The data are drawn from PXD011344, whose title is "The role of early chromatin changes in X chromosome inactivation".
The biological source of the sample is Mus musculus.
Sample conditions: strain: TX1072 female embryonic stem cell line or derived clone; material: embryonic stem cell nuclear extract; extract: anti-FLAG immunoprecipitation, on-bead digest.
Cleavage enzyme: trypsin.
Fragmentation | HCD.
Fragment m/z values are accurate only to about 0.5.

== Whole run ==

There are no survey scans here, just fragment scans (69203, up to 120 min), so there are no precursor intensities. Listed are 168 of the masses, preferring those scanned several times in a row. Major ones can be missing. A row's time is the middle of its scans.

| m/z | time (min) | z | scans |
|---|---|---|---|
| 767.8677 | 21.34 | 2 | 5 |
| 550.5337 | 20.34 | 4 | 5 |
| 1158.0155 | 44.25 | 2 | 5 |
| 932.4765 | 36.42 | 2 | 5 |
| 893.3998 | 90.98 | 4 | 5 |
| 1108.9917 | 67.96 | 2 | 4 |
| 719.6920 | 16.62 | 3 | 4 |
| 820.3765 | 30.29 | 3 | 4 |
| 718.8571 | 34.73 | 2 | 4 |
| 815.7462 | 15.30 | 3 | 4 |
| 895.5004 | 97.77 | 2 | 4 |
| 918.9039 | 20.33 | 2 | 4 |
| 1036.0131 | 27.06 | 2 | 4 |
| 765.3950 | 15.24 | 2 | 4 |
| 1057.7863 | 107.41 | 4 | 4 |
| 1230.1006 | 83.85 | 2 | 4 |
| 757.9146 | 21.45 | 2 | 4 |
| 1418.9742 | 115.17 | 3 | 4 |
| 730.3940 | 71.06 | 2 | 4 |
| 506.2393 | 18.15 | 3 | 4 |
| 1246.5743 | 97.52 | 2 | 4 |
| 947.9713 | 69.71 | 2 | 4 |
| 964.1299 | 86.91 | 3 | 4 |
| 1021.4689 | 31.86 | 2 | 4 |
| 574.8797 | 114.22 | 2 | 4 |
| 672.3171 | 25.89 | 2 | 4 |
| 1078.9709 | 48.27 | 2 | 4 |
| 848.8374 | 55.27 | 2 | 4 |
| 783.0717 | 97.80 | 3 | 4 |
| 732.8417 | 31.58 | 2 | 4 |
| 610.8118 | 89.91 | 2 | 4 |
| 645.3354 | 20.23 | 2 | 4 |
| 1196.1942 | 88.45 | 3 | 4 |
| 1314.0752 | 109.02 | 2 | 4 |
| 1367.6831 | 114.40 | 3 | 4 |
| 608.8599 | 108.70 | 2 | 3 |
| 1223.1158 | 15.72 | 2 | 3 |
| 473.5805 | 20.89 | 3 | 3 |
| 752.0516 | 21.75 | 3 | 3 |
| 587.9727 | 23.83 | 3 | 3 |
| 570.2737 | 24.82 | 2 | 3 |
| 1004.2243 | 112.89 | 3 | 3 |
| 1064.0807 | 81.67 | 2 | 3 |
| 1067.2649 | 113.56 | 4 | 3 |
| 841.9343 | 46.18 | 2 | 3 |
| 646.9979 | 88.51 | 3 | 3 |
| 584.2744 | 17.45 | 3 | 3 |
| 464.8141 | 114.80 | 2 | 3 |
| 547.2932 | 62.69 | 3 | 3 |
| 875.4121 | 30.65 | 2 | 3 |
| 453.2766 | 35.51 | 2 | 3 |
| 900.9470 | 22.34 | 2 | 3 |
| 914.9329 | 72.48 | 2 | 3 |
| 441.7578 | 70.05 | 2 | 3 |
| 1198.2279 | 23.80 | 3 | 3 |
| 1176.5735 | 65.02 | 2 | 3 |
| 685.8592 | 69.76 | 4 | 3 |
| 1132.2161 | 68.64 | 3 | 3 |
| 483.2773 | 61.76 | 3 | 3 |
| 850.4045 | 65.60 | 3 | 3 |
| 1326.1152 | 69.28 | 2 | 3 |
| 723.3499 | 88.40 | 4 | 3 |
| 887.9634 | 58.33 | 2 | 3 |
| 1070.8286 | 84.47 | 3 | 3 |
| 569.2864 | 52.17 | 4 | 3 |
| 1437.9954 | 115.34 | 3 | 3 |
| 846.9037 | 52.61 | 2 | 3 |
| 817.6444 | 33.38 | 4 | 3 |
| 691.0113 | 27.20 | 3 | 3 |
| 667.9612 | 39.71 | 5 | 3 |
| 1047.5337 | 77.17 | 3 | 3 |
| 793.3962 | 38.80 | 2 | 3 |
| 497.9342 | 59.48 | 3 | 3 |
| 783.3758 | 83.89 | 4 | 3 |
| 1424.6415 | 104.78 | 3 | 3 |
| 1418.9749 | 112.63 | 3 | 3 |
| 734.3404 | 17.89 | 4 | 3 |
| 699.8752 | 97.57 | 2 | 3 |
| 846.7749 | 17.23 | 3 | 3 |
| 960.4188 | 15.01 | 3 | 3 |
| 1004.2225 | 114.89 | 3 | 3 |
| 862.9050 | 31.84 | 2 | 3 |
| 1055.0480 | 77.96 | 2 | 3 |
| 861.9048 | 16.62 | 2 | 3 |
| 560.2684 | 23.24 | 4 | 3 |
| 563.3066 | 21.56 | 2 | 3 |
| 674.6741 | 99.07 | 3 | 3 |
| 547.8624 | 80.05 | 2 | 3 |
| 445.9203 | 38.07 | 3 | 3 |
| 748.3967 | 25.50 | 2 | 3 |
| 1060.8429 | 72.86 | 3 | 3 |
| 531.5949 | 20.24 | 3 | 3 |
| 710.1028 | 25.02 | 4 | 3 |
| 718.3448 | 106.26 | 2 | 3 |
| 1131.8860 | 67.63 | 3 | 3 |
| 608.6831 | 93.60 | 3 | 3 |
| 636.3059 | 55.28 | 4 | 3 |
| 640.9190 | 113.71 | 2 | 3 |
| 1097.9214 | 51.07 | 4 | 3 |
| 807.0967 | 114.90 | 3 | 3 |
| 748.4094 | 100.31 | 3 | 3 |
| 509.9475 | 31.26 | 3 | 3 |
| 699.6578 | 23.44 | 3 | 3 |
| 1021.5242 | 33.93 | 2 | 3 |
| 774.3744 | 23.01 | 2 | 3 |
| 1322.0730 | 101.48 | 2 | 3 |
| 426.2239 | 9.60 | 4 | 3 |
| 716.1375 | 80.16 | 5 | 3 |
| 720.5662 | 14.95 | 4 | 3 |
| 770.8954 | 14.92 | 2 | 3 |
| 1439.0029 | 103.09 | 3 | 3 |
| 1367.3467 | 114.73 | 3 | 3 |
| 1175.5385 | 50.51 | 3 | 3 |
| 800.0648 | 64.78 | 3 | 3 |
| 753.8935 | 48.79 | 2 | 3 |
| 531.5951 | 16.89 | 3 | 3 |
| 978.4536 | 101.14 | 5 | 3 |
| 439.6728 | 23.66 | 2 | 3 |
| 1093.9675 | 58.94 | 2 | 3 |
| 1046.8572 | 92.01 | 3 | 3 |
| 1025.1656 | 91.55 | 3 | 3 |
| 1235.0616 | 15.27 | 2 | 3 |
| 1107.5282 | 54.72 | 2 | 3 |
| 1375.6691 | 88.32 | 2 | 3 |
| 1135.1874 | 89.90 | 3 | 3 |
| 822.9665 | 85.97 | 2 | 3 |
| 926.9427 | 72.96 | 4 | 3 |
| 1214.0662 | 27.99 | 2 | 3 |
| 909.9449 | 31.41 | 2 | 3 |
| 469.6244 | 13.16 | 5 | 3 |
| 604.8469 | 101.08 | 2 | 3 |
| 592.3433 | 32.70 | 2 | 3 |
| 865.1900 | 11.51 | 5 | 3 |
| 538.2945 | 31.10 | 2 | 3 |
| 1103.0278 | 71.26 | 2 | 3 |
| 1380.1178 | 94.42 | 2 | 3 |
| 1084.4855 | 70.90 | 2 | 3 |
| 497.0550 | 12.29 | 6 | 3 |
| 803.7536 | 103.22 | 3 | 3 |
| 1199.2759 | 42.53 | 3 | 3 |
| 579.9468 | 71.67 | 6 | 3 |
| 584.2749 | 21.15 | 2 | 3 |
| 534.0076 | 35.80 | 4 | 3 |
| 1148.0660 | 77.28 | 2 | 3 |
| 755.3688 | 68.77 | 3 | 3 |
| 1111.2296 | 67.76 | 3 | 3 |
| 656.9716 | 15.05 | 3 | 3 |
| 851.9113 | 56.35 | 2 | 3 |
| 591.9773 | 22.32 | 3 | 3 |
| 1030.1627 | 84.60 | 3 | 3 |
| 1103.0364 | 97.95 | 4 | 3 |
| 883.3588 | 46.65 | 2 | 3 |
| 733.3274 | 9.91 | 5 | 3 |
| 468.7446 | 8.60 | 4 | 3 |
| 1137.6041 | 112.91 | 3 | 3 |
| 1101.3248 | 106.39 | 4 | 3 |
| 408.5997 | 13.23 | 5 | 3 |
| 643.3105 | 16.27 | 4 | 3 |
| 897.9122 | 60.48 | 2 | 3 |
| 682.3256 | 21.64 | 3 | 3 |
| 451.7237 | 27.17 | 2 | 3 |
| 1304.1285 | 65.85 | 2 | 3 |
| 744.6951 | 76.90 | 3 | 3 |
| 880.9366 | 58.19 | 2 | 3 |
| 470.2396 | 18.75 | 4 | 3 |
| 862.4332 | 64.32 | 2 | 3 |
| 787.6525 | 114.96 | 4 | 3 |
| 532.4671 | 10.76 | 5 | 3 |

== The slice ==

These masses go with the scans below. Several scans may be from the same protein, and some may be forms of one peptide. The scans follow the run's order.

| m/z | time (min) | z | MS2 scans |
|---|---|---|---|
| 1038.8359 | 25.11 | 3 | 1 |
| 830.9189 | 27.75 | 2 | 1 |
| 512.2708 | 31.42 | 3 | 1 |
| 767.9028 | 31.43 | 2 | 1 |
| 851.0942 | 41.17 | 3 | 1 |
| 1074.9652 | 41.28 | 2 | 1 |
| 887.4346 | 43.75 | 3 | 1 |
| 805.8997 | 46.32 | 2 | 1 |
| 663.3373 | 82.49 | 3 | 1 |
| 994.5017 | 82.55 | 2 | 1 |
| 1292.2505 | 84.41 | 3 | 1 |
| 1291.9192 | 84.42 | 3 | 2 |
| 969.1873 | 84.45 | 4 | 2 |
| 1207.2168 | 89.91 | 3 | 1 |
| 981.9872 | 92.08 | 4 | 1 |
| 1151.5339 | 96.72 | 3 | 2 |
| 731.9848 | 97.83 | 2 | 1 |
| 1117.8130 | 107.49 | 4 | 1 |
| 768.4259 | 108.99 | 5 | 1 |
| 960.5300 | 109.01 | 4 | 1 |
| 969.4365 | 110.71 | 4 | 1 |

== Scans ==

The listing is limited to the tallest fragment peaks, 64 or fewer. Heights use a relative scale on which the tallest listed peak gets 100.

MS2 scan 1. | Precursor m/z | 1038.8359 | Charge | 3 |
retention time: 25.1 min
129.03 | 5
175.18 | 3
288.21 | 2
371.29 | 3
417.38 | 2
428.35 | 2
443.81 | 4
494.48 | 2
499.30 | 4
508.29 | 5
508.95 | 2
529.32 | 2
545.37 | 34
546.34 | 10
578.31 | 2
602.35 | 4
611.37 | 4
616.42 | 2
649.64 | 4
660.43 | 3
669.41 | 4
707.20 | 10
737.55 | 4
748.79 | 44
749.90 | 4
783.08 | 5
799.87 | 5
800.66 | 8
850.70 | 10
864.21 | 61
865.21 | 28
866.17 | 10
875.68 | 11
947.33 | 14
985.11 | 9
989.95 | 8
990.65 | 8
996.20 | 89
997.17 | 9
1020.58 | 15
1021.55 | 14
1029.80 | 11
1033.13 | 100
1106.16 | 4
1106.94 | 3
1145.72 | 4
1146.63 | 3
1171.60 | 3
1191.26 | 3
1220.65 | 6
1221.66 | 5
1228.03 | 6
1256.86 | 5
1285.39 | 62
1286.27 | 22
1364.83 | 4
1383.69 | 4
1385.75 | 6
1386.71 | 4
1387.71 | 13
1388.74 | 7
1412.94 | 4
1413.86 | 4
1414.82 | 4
Peptide call: QEEDKPQGHPSDFCKSPEKPIPQHVEK
Match probability: 0.90
Alternative assignments: n/a
Peak assignments: 1033.13 p-18^3 | 996.20 y26^3 | 864.21 b15^2 | 748.79 b13^2 | 1020.58 b18^2 | 850.70 y7 | 985.11 y17^2 | 799.87 b14^2 | 129.03 y1-18 | 737.55 y6 | 1364.83 y24^2

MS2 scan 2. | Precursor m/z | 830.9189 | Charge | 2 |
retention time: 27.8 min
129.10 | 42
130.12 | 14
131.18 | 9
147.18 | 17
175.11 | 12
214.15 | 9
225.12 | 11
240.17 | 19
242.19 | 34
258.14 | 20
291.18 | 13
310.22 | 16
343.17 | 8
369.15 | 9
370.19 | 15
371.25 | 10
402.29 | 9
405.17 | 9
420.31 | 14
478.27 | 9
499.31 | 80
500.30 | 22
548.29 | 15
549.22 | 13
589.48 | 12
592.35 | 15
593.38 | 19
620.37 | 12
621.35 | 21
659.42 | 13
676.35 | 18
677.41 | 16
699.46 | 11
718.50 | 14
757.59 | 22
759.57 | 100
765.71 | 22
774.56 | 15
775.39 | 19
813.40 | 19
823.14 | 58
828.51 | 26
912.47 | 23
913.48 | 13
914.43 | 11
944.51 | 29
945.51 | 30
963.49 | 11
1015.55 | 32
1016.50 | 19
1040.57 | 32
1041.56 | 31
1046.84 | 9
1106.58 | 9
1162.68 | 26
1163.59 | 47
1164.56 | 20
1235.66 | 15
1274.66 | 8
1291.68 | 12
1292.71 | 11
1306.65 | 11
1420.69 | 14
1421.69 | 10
Peptide call: IQQEFAGPTEHIYK
Match probability: 0.99
Alternative assignments: n/a
Peak assignments: 499.31 b4 | 129.10 y1-18 | 242.19 b2 | 1015.55 y9 | 944.51 y8 | 1162.68 y10 | 500.30 b4 M+1 | 1016.50 y9 M+1 | 676.35 b12^2 | 147.18 y1 | 310.22 y2 | 370.19 b3 | 1291.68 y11 | 699.46 b6-18 | 225.12 b2-17 | 1292.71 y11 M+1 | 214.15 a2 | 1274.66 y11-17

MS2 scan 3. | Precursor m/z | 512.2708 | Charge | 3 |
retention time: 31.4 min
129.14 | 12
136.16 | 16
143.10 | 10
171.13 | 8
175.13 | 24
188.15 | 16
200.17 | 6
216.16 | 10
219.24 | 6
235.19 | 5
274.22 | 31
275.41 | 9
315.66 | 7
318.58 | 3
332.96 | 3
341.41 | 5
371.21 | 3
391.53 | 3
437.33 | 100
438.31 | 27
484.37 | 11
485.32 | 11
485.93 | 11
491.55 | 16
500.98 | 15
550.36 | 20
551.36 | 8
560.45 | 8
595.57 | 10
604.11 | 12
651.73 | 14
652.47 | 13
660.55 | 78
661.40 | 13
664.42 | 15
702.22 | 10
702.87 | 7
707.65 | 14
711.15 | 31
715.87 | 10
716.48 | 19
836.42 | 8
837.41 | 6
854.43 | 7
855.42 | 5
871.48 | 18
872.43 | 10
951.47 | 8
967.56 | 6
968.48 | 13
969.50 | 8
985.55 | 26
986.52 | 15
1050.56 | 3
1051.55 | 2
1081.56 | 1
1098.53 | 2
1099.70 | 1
Peptide call: NTLRVDGDNIYVR
Match probability: 0.99
Alternative assignments: n/a
Peak assignments: 437.33 y3 | 660.55 y11^2 | 711.15 y12^2 | 274.22 y2 | 438.31 y3 M+1 | 985.55 b9 | 175.13 y1 | 550.36 y4 | 871.48 b8 | 188.15 a2 | 136.16 imm Y | 664.42 y5 | 986.52 b9 M+1 | 968.48 b9-17 | 604.11 y10^2 | 485.32 b4 | 484.37 b9-18^2 | 216.16 b2 | 872.43 b8 M+1 | 836.42 y7 | 951.47 y8 | 551.36 y4 M+1 | 969.50 b9-17 M+1 | 854.43 b8-17 | 967.56 b9-18 | 219.24 y3^2 | 341.41 b6-18^2 | 1050.56 y9 | 332.96 y5^2 | 1098.53 b10 | 1051.55 y9 M+1 | 1081.56 b10-17 | 1099.70 b10 M+1

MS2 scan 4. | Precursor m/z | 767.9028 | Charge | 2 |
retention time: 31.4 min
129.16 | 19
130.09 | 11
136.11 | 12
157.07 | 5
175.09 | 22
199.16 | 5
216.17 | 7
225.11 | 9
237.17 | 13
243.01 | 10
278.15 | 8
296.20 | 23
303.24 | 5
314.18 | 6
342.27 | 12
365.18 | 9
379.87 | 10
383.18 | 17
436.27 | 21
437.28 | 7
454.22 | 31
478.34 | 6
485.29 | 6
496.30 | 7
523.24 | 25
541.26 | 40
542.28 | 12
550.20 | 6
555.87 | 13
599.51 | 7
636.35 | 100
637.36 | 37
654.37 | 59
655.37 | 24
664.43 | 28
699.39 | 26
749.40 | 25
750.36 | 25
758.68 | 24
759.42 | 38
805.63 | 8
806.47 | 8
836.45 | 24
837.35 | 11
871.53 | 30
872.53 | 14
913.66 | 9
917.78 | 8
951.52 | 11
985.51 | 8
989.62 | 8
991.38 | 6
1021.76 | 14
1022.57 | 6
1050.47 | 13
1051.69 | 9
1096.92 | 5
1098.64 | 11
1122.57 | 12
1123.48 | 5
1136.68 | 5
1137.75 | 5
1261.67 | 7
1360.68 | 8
The same neutral mass as scan 3, in a different charge state and at about the same time. The peaks in common include that scan's b10, y1, y3, y4, y5, y7, y8 and y9.
Peptide call: NTLRVDGDNIYVR
Match probability: 0.99
Alternative assignments: n/a
Peak assignments: 871.53 b8 | 664.43 y5 | 699.39 b6 | 836.45 y7 | 175.09 y1 | 436.27 b8^2 | 872.53 b8 M+1 | 1050.47 y9 | 136.11 imm Y | 1098.64 b10 | 951.52 y8 | 837.35 y7 M+1 | 985.51 b9 | 1360.68 b12 | 437.28 y3 | 216.17 b2 | 1261.67 b11 | 550.20 y4 | 485.29 b4 | 199.16 b2-17 | 157.07 y1-18

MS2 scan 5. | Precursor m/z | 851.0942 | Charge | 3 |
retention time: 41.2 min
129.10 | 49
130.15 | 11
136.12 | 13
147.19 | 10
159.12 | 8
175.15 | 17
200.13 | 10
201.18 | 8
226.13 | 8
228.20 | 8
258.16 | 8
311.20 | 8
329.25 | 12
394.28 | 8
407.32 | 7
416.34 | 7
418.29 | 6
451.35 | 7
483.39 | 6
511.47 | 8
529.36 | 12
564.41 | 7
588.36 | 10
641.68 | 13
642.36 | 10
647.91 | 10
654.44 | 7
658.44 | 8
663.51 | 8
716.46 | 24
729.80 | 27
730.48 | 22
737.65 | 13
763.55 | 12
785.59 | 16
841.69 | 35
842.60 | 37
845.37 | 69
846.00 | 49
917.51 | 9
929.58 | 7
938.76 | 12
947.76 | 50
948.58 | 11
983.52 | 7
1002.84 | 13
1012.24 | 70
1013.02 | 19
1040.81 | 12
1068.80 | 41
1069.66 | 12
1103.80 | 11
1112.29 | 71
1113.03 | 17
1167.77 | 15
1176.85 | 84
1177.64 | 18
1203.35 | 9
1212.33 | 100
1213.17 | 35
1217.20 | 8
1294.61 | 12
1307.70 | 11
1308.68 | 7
Peptide call: KAESLEQLQLEYTSVREENER
Match probability: 0.99
Alternative assignments: n/a
Peak assignments: 1212.33 y20^2 | 1176.85 y19^2 | 1112.29 y18^2 | 1012.24 y16^2 | 845.37 p-18^3 | 947.76 y15^2 | 1068.80 y17^2 | 175.15 y1 | 1167.77 y19-18^2 | 136.12 imm Y | 641.68 y10^2 | 1002.84 b17^2 or y16-18^2 | 938.76 b16^2 or y15-18^2 | 529.36 b5 | 329.25 b3 | 200.13 b2 | 658.44 b6 | 311.20 b3-18 | 511.47 b5-18 | 416.34 b4 | 929.58 b16-18^2 | 418.29 y3

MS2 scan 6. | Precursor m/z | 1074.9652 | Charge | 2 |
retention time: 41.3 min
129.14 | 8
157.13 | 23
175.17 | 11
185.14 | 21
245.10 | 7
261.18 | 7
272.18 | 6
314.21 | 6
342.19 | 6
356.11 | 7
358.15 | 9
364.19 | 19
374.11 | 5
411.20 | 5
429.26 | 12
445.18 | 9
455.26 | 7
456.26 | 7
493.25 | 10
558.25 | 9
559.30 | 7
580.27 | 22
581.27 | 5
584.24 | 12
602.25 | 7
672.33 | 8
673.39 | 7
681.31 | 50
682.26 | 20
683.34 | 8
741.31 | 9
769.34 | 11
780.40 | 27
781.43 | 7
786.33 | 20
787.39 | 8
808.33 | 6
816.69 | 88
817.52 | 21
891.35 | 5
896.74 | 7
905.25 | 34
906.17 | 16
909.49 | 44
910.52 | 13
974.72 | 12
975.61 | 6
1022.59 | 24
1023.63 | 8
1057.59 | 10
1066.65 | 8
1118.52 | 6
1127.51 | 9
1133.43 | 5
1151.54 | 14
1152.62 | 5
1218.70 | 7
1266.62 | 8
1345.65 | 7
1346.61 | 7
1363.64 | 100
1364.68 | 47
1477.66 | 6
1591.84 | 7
Peptide call: AIEDEGGNPDEIEVTSECNK
Match probability: 0.99
Alternative assignments: n/a
Peak assignments: 1363.64 y12 | 681.31 y6 | 1364.68 y12 M+1 | 909.49 y8 | 780.40 y7 | 1022.59 y9 | 157.13 a2 | 580.27 y5 | 185.14 b2 | 786.33 b8 | 682.26 y6 M+1 | 364.19 y3 | 1151.54 y10 | 910.52 y8 M+1 | 429.26 b4 | 769.34 b8-17 | 493.25 y4 | 1127.51 b11 | 558.25 b5 | 1266.62 y11 | 1023.63 y9 M+1 | 672.33 b7 | 129.14 y1-18 | 787.39 b8 M+1 | 781.43 y7 M+1 | 1346.61 y12-17 | 261.18 y2 | 1345.65 y12-18 | 1591.84 y15 | 314.21 b3 | 1477.66 y13 | 891.35 y8-18 | 1152.62 y10 M+1 | 1133.43 y10-18 | 411.20 b4-18 | 581.27 y5 M+1

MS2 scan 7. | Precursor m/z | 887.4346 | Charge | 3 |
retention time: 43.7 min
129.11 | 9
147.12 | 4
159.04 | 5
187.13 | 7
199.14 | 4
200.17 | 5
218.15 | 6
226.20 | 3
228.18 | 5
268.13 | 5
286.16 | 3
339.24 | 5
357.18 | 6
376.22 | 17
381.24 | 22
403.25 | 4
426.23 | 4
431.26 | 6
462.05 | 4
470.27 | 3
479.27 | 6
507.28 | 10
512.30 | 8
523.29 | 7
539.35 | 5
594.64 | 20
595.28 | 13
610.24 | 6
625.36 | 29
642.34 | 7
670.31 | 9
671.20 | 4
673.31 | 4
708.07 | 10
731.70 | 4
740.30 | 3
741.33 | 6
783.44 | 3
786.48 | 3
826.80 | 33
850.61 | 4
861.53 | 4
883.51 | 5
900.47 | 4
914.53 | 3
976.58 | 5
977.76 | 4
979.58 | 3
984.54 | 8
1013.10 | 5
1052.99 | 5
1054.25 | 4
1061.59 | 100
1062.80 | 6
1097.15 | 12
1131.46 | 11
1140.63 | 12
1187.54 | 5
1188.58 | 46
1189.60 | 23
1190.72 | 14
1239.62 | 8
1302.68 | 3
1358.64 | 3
Peptide call: VSVNGTDQSENINIPDDTEDLKQK at M+1
Match probability: 0.90
Alternative assignments: n/a
Peak assignments: 1188.58 y10 | 1189.60 y10 M+1 | 594.64 y10^2 | 1131.46 b11 | 708.07 y12^2 | 129.11 y1-18 | 187.13 b2 | 431.26 y7^2 | 268.13 b3-18 | 159.04 a2 | 1187.54 y21^2 | 976.58 y8 | 861.53 y7 | 673.31 b7 | 403.25 y3 | 977.76 y8 M+1 | 147.12 y1 | 783.44 b8-18 | 286.16 b3 | 1358.64 b13

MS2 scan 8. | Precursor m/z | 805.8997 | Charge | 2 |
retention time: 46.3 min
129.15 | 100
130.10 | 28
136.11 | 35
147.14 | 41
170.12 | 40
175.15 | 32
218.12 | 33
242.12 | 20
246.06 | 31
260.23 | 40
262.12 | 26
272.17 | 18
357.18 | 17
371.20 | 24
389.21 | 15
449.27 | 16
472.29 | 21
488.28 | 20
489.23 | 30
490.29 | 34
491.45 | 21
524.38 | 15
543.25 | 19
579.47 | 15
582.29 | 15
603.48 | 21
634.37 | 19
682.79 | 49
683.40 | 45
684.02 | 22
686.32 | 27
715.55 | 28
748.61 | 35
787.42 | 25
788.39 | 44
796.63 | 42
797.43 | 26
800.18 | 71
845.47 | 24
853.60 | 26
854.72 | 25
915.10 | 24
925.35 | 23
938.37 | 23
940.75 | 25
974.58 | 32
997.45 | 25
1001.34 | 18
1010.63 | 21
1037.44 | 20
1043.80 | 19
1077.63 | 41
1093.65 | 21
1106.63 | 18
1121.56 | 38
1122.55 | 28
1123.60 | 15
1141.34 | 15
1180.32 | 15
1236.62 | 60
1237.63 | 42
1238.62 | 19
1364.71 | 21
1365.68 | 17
Peptide call: NMKDFENQITELK at M+1
Match probability: 0.99
Alternative assignments: n/a
Peak assignments: 129.15 y1-18 | 1236.62 y10 | 682.79 y11^2 | 1237.63 y10 M+1 | 796.63 p-18^2 | 147.14 y1 | 260.23 y2 | 1121.56 y9 | 748.61 y12^2 | 490.29 y4 | 218.12 a2 | 974.58 y8 | 246.06 b2 | 489.23 b4 | 1122.55 y9 M+1 | 845.47 y7 | 371.20 y3-18 | 472.29 b4-17 or y4-18 | 603.48 y5 | 1364.71 y11 | 242.12 y2-18 | 357.18 b3-17 | 1365.68 y11 M+1 | 389.21 y3

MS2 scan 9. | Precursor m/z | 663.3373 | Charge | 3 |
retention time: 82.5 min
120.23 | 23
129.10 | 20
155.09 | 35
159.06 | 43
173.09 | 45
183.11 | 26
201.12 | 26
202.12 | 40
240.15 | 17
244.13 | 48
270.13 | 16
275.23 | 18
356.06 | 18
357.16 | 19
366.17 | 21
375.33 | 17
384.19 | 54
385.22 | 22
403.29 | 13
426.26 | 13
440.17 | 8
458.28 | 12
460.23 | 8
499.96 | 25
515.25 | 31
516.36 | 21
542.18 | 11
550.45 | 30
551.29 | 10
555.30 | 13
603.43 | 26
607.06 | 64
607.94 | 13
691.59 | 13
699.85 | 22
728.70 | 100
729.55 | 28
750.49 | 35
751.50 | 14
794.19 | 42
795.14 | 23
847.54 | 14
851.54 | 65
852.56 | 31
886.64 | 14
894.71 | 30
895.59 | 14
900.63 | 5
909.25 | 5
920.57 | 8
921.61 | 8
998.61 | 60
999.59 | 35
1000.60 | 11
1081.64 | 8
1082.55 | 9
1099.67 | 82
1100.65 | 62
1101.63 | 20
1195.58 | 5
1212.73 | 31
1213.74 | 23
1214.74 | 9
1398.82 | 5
Peptide call: EASNMGWLTFTFSLQKK
Match probability: 0.99
Alternative assignments: n/a
Peak assignments: 728.70 y12^2 | 1099.67 y9 | 851.54 y7 | 607.06 y10^2 | 1100.65 y9 M+1 | 998.61 y8 | 384.19 b4-18 | 173.09 a2 | 159.06 imm W | 794.19 y13^2 | 750.49 y6 | 999.59 y8 M+1 | 852.56 y7 M+1 | 515.25 b5-18 | 1212.73 y10 | 550.45 y9^2 | 894.71 y15^2 | 183.11 b2-18 | 603.43 y5 | 201.12 b2 | 499.96 y8^2 | 120.23 imm F | 1213.74 y10 M+1 | 699.85 y11^2 | 516.36 y4 | 129.10 y1-18 | 275.23 y2 | 270.13 b3-18 | 751.50 y6 M+1 | 426.26 y7^2 | 403.29 y3 | 1081.64 y9-18 | 1398.82 y11 | 1195.58 y10-17

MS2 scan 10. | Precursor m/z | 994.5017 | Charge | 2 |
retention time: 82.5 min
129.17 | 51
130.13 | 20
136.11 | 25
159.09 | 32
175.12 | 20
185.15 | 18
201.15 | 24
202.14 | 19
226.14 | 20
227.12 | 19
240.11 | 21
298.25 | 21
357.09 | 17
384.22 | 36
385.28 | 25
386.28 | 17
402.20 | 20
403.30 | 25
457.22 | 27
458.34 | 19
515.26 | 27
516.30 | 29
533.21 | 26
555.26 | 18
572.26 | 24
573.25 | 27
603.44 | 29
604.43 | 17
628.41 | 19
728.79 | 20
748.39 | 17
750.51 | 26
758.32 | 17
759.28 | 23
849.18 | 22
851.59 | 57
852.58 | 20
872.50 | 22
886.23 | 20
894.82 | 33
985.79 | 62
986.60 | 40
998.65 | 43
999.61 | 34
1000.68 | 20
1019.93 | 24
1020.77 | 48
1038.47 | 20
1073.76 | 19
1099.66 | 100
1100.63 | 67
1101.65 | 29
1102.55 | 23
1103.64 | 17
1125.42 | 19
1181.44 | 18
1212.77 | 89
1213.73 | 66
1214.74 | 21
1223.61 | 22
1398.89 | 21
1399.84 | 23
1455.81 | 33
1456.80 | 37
Same neutral mass as scan 9, at another charge and at about the same time. The peaks in common include that scan's y5, y6, y7, y8, y9, y10, y11 and y15^2.
Peptide call: EASNMGWLTFTFSLQKK
Match probability: 0.99
Alternative assignments: n/a
Peak assignments: 1099.66 y9 | 1212.77 y10 | 1100.63 y9 M+1 | 1213.73 y10 M+1 | 985.79 p-18^2 | 851.59 y7 | 129.17 y1-18 | 998.65 y8 | 1456.80 y12 M+1 | 384.22 b4-18 | 999.61 y8 M+1 | 1455.81 y12 | 894.82 y15^2 | 159.09 imm W | 516.30 y4 or b5-17 | 603.44 y5 | 573.25 b6-17 | 515.26 b5-18 | 750.51 y6 | 533.21 b5 | 403.30 y3 | 572.26 b6-18 | 201.15 b2 | 1399.84 y11 M+1 | 759.28 b7-17 | 872.50 b8-17 | 1398.89 y11 | 402.20 b4 | 852.58 y7 M+1 | 748.39 a7 | 758.32 b7-18

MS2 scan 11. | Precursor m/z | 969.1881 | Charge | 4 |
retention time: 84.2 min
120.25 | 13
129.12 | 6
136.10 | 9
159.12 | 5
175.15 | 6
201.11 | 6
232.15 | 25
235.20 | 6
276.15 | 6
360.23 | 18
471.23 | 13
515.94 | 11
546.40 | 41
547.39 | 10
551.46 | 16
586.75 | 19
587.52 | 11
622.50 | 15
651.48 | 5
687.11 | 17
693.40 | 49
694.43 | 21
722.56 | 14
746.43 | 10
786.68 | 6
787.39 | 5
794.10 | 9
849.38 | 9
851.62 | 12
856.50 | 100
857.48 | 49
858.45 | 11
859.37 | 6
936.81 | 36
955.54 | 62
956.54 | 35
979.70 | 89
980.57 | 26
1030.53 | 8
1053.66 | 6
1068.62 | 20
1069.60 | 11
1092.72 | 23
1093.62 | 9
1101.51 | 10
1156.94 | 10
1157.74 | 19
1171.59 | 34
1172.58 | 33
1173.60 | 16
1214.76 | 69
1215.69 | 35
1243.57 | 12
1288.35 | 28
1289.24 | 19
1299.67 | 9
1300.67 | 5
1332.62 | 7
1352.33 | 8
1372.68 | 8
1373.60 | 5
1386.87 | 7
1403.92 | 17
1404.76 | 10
Peptide call: ASAEAREGEEAAAEAEEKQPEEDFQCIVYFWQGR
Match probability: 0.99
Alternative assignments: n/a
Peak assignments: 856.50 y6 | 979.70 b19^2 | 1214.76 b23^2 | 955.54 y7 | 857.48 y6 M+1 | 693.40 y5 | 546.40 y4 | 956.54 y7 M+1 | 1171.59 y9 | 1288.35 b24^2 | 232.15 y2 | 1092.72 b21^2 | 694.43 y5 M+1 | 1068.62 y8 | 586.75 b12^2 or y9^2 | 360.23 y3 | 687.11 b14^2 | 1403.92 b26^2 | 551.46 b11^2 | 622.50 b13^2 | 722.56 b15^2 | 120.25 imm F | 1243.57 b13 | 851.62 b17^2 | 1069.60 y8 M+1 | 515.94 b10^2 | 1156.94 b22^2 | 547.39 y4 M+1 | 1101.51 b11 | 1299.67 y10 | 136.10 imm Y | 1352.33 b25^2 | 1030.53 b10 | 1372.68 b14 | 175.15 y1 | 1300.67 y10 M+1 | 1373.60 b14 M+1

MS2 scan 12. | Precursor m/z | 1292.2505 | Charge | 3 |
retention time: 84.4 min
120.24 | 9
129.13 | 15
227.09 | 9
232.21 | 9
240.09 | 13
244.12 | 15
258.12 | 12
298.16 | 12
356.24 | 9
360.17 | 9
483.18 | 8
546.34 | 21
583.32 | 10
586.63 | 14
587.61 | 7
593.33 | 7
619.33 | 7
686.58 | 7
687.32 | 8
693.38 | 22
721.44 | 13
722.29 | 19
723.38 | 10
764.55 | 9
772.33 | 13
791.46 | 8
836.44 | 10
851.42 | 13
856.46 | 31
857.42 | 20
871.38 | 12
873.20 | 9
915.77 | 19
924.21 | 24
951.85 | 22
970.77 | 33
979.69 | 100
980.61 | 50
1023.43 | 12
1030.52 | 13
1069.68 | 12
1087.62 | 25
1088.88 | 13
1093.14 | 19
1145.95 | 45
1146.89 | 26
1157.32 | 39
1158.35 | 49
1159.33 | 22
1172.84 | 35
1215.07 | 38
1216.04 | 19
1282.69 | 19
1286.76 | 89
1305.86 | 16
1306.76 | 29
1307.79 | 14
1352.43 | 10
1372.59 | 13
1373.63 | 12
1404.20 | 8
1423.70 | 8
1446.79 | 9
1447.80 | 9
Peptide call: ASAEAREGEEAAAEAEEKQPEEDFQCIVYFWQGR at M+1
Match probability: 0.50
Alternative assignments: ASAEAREGEEAAAEAEEKQ[Deamidated]PEEDFQCIVYFWQGR, probability 0.35
The 1 Da shift has two readings: isotope or deamidation.
Peak assignments (top candidate): 979.69 b19^2 | 1157.32 b22^2 | 970.77 b19-18^2 | 856.46 y6 | 693.38 y5 | 546.34 y4 | 857.42 y6 M+1 | 915.77 b18^2 | 1282.69 y10-17 | 722.29 b15^2 | 1372.59 b14 | 851.42 b17^2 | 772.33 b8 | 1030.52 b10 | 1373.63 b14 M+1 | 1352.43 b25^2 | 360.17 y3 | 1446.79 y11 | 232.21 y2 | 1447.80 y11 M+1 | 120.24 imm F

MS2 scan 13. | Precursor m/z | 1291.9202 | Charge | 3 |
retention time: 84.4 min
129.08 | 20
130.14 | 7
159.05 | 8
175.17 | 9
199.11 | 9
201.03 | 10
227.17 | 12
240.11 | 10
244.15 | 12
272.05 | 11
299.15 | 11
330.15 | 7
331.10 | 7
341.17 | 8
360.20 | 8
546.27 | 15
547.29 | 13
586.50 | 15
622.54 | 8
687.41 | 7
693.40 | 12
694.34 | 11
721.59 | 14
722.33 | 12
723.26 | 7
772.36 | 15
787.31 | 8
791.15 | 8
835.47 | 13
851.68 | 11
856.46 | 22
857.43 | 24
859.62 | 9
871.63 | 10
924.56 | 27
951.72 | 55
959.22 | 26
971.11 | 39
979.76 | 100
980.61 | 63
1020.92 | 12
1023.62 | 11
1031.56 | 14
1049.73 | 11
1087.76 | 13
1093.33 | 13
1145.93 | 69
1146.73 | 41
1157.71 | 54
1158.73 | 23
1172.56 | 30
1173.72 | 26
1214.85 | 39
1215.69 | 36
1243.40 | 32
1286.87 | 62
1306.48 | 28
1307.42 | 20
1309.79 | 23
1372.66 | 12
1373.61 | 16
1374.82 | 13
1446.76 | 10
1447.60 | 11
The same neutral mass as scan 11, in a different charge state and at about the same time. The peaks in common include scan 11's b15^2, b17^2, b19^2, y1, y3, y4, y5 and y6.
Peptide call: ASAEAREGEEAAAEAEEKQPEEDFQCIVYFWQGR
Match probability: 0.90
Alternative assignments: n/a
Peak assignments: 979.76 b19^2 | 1214.85 b23^2 or b32^3 | 1172.56 b12 | 959.22 y15^2 | 1173.72 b12 M+1 | 856.46 y6 | 772.36 b8 | 546.27 y4 | 1372.66 b14 | 693.40 y5 | 722.33 b15^2 | 851.68 b17^2 | 1447.60 y11 M+1 | 1446.76 y11 | 175.17 y1 | 622.54 b13^2 | 787.31 b16^2 | 360.20 y3 | 341.17 b4-18

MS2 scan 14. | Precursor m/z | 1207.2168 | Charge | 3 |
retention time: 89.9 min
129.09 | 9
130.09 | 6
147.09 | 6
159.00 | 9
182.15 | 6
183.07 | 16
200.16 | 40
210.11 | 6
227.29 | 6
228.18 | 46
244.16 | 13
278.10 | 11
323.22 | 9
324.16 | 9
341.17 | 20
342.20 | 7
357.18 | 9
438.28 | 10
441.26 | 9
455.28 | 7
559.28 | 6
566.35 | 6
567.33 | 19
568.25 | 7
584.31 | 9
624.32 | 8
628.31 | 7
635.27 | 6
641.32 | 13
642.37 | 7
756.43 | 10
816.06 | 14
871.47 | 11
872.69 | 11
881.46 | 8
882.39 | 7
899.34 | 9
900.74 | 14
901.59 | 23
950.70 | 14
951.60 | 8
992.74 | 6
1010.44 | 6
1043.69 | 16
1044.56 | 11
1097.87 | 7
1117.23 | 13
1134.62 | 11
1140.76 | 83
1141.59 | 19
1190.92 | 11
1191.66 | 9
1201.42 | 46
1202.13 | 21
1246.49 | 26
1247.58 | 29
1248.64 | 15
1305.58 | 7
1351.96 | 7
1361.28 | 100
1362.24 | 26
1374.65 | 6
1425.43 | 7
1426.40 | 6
Peptide call: QVINEGEEPENFFWVGIGAQKPYDDDAEYMK at M+1
Match probability: 0.75
Alternative assignments: QVINEGEEPEN[Deamidated]FFWVGIGAQKPYDDDAEYMK, probability 0.05; QVINEGEEPENFFWVGIGAQ[Deamidated]KPYDDDAEYMK, probability 0.05
Peak assignments (top candidate): 228.18 b2 | 200.16 a2 | 1247.58 y21^2 | 1246.49 y10 | 341.17 b3 | 567.33 b5-17 | 1043.69 y18^2 | 816.06 y14^2 | 950.70 y17^2 or y24^3 | 1117.23 y19^2 | 641.32 y5 or b6 | 872.69 y15^2 | 278.10 y2 | 871.47 y7 or a8 | 1190.92 y20^2 | 438.28 b4-17 | 756.43 y6 | 441.26 y3 | 323.22 b3-18 | 899.34 b8 | 584.31 b5 | 129.09 y1-18 | 159.00 imm W | 881.46 b8-18 | 455.28 b4 | 568.25 b5-17 M+1 | 1425.43 y24^2 | 210.11 b2-18 | 147.09 y1 | 566.35 b5-18

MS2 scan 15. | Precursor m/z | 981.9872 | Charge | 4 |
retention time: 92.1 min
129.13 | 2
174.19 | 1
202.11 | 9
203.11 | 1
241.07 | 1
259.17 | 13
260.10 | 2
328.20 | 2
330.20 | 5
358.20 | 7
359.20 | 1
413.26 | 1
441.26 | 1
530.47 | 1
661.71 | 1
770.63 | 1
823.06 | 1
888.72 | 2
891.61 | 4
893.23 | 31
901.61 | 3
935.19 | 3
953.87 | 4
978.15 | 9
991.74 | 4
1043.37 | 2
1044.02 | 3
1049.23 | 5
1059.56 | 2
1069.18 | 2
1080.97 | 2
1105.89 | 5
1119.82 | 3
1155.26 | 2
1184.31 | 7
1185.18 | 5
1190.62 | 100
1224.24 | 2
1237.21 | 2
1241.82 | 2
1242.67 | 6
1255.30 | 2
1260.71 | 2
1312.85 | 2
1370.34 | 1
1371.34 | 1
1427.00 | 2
Peptide call: NSGVPDDIFKLDDLSVLDLSHNQLTECPRELENAK
Match probability: 0.99
Alternative assignments: n/a
Peak assignments: 259.17 b3 | 202.11 b2 | 358.20 b4 | 330.20 a4 | 1049.23 y18^2 | 1105.89 y19^2 | 991.74 y17^2 | 891.61 y15^2 | 935.19 y16^2 | 1043.37 y27^3 | 1155.26 y20^2 | 1255.30 y22^2 | 1059.56 y9 | 359.20 b4 M+1

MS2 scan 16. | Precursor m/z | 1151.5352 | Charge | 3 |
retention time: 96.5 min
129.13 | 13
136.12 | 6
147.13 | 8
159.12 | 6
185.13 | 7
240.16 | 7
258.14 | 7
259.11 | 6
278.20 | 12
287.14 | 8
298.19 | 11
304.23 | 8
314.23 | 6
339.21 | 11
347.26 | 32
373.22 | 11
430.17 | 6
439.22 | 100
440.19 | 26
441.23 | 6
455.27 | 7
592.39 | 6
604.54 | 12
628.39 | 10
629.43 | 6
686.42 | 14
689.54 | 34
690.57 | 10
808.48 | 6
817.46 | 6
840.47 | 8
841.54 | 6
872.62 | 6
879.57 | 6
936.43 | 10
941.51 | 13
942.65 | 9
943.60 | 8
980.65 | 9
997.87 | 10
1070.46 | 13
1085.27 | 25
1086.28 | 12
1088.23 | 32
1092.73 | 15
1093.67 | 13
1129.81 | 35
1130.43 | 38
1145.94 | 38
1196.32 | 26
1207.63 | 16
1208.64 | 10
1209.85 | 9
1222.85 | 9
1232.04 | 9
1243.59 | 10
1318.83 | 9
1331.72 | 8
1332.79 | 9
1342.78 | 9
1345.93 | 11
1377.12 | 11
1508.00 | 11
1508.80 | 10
Peptide call: no confident match

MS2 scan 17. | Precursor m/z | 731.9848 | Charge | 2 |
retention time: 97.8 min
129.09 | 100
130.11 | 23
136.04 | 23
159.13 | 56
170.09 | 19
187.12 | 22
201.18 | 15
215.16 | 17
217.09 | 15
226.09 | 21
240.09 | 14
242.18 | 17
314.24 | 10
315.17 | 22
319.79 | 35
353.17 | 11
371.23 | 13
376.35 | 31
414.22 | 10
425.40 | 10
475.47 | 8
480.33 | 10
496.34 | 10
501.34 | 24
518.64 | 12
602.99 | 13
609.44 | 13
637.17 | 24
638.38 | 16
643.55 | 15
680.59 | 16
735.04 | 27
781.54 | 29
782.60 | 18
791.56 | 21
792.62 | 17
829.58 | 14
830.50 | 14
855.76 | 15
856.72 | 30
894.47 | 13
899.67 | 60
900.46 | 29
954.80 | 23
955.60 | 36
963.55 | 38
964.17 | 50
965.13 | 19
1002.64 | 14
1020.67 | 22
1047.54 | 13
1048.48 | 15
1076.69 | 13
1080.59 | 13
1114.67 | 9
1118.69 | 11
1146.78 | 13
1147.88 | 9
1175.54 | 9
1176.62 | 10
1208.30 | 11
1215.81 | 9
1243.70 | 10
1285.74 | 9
Peptide call: no reliable match

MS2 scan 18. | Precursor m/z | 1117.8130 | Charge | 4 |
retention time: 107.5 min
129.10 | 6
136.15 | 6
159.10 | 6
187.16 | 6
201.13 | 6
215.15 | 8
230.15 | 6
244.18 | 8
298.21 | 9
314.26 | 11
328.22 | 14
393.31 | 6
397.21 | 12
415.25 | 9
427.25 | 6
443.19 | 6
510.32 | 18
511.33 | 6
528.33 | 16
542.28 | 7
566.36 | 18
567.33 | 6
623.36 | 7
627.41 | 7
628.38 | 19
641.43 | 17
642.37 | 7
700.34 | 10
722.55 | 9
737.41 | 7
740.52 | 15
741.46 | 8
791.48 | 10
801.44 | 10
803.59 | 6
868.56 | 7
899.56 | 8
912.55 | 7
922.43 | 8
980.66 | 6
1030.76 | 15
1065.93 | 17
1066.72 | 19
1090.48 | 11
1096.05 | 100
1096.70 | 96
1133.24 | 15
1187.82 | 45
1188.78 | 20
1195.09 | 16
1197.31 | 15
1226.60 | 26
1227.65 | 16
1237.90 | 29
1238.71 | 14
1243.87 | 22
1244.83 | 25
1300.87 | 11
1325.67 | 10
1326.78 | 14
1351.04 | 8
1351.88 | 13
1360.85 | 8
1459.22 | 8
Peptide call: AEITLLVQGQEPPGFWDVLGGEPSEIKNHVPDDFWPPQPK at M+1
Match probability: 0.85
Alternative assignments: n/a
Peak assignments: 1096.05 y29^3 or b21-18^2 | 1187.82 y21^2 | 1226.60 y10 | 566.36 y5 | 510.32 b5-18 | 641.43 b6 | 1227.65 y10 M+1 | 528.33 b5 | 740.52 b7 | 397.21 b4-18 | 314.26 b3 | 1325.67 y11 | 415.25 b4 | 722.55 b7-18 | 741.46 b7 M+1 | 244.18 y2 | 899.56 y7 | 623.36 b6-18 | 868.56 b8 | 642.37 b6 M+1 | 567.33 y5 M+1 | 511.33 b5-18 M+1 | 159.10 imm W | 201.13 b2 | 129.10 y1-18

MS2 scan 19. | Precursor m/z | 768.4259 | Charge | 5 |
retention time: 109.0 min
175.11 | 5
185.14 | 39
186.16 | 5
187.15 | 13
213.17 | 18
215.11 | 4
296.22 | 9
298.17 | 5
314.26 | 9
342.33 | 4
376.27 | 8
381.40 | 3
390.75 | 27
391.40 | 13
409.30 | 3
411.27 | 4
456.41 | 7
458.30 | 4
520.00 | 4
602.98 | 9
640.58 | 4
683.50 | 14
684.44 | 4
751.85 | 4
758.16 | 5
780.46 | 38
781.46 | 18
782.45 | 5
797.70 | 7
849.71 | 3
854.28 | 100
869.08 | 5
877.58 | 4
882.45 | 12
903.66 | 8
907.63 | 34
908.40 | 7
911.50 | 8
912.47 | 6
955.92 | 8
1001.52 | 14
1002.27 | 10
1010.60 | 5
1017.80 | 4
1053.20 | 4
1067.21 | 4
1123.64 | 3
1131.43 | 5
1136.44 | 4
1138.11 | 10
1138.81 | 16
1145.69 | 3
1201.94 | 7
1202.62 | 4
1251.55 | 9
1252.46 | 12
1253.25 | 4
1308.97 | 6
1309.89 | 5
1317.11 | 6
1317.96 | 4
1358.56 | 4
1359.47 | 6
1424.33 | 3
Peptide call: LVTLPEAIHFLTEIQVLDVRENPSLVMPPKPADR
Match probability: 0.99
Alternative assignments: n/a
Peak assignments: 854.28 y15^2 | 185.14 a2 | 780.46 y7 | 390.75 y7^2 | 781.46 y7 M+1 | 213.17 b2 | 1001.52 y26^3 | 683.50 y6 | 1252.46 y22^2 | 1138.11 y30^3 | 296.22 b3-18 | 314.26 b3 | 955.92 y25^3 | 911.50 y8 | 456.41 y8^2 | 1359.47 y24^2 | 1010.60 y9 | 175.11 y1 | 684.44 y6 M+1 | 1017.80 y18^2 | 458.30 y4 | 342.33 y6^2 | 1123.64 y10 | 409.30 b4-18

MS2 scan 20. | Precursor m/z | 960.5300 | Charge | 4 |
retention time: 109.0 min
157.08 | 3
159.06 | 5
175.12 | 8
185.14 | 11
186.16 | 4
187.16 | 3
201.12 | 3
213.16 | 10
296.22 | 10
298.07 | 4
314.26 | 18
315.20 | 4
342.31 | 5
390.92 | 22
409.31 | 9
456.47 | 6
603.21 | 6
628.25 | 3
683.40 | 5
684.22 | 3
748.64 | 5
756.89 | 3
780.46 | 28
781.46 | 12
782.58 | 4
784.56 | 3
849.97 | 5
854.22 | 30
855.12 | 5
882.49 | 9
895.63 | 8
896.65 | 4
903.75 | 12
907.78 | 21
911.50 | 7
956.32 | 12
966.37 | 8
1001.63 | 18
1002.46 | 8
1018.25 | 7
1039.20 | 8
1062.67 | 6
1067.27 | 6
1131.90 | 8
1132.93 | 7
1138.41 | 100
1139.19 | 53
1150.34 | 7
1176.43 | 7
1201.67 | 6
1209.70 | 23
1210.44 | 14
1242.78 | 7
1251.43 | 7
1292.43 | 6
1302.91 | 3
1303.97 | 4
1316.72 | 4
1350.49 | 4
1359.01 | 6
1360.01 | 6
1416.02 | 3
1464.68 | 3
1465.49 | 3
Peptide call: LVTLPEAIHFLTEIQVLDVRENPSLVMPPKPADR at M+1
Match probability: 0.85
Alternative assignments: n/a
Peak assignments: 1138.41 y30^3 | 854.22 y15^2 | 780.46 y7 | 390.92 y7^2 | 314.26 b3 | 1001.63 y26^3 | 781.46 y7 M+1 | 903.75 y16^2 | 185.14 a2 | 296.22 b3-18 | 213.16 b2 | 409.31 b4-18 | 1039.20 y27^3 | 175.12 y1 | 911.50 y8 | 1067.27 y19^2 | 342.31 y6^2 | 683.40 y6 | 157.08 y1-18 | 1302.91 y23^2

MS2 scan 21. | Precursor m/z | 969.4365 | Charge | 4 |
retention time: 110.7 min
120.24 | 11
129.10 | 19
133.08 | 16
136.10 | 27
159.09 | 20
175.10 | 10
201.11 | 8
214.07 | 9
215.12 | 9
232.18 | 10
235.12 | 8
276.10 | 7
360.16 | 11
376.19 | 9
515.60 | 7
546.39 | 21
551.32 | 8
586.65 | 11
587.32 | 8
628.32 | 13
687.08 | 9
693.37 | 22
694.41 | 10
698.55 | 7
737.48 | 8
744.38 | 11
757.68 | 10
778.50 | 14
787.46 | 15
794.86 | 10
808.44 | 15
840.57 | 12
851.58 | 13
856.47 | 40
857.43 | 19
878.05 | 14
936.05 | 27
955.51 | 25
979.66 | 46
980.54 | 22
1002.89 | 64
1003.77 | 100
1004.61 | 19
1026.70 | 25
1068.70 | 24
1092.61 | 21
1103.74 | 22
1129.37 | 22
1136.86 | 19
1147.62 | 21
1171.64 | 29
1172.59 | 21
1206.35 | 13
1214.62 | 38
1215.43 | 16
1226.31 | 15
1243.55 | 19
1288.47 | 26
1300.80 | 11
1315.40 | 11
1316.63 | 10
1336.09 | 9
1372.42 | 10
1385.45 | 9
Peptide call: ASAEAREGEEAAAEAEEKQPEEDFQCIVYFWQGR at M+1
Match probability: 0.40
Alternative assignments: ASAEAREGEEAAAEAEEKQPEEDFQ[Deamidated]CIVYFWQGR, probability 0.40; ASAEAREGEEAAAEAEEKQ[Deamidated]PEEDFQCIVYFWQGR, probability 0.05
Peak assignments (top candidate): 979.66 b19^2 | 856.47 y6 | 1214.62 b23^2 | 1171.64 y9 | 136.10 imm Y | 955.51 y7 | 1068.70 y8 | 693.37 y5 | 1092.61 b21^2 | 546.39 y4 | 1243.55 b13 | 857.43 y6 M+1 | 878.05 y21^3 | 851.58 b17^2 | 360.16 y3 | 744.38 a8 | 120.24 imm F | 175.10 y1 | 232.18 y2 | 694.41 y5 M+1 | 687.08 b14^2 | 551.32 b11^2 | 698.55 b7-17 | 515.60 b10^2

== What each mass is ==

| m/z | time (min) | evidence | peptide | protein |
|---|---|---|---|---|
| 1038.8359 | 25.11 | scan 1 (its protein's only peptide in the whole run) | QEEDKPQGHPSDFCKSPEKPIPQHVEK | Kcp (rests on one peptide) |
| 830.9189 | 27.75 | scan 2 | IQQEFAGPTEHIYK | Cdk5rap2 |
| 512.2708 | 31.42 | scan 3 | NTLRVDGDNIYVR | Epb41l2 |
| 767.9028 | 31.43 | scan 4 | NTLRVDGDNIYVR | Epb41l2 |
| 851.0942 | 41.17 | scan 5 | KAESLEQLQLEYTSVREENER | Cdk5rap2 |
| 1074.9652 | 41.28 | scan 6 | AIEDEGGNPDEIEVTSECNK | Safb |
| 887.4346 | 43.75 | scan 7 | VSVNGTDQSENINIPDDTEDLKQK at M+1 | Cdk5rap2 |
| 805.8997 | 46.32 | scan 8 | NMKDFENQITELK at M+1 | Cdk5rap2 |
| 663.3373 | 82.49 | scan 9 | EASNMGWLTFTFSLQKK | Flii |
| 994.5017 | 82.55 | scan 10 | EASNMGWLTFTFSLQKK | Flii |
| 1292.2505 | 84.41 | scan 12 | ASAEAREGEEAAAEAEEKQPEEDFQCIVYFWQGR at M+1 (uncertain) | Flii |
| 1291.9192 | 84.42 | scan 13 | ASAEAREGEEAAAEAEEKQPEEDFQCIVYFWQGR | Flii |
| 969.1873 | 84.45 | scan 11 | ASAEAREGEEAAAEAEEKQPEEDFQCIVYFWQGR | Flii |
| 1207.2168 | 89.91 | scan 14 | QVINEGEEPENFFWVGIGAQKPYDDDAEYMK at M+1 (modification uncertain) | Flii |
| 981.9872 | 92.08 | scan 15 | NSGVPDDIFKLDDLSVLDLSHNQLTECPRELENAK | Flii |
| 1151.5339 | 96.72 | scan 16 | unassigned | - |
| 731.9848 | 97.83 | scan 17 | unassigned | - |
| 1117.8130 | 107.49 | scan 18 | AEITLLVQGQEPPGFWDVLGGEPSEIKNHVPDDFWPPQPK at M+1 | Flii |
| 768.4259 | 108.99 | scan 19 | LVTLPEAIHFLTEIQVLDVRENPSLVMPPKPADR | Flii |
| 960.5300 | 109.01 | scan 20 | LVTLPEAIHFLTEIQVLDVRENPSLVMPPKPADR at M+1 | Flii |
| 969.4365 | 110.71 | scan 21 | ASAEAREGEEAAAEAEEKQPEEDFQCIVYFWQGR at M+1 (modification uncertain) | Flii |

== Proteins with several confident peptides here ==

- Scans 2, 5, 7 and 8: 4 peptides of CDK5 regulatory subunit-associated protein 2 (Cdk5rap2, Q8K389). These scans cover residues 58-70, 87-100, 1097-1120 and 1494-1514 of its 1822 residues.
- Scans 9, 10, 11, 12, 13, 14, 15, 18, 19, 20 and 21: 6 peptides of Protein flightless-1 homolog (Flii, Q9JJ28). These scans cover residues 93-127, 352-385, 688-727, 959-1009 and 1134-1164 of its 1271 residues.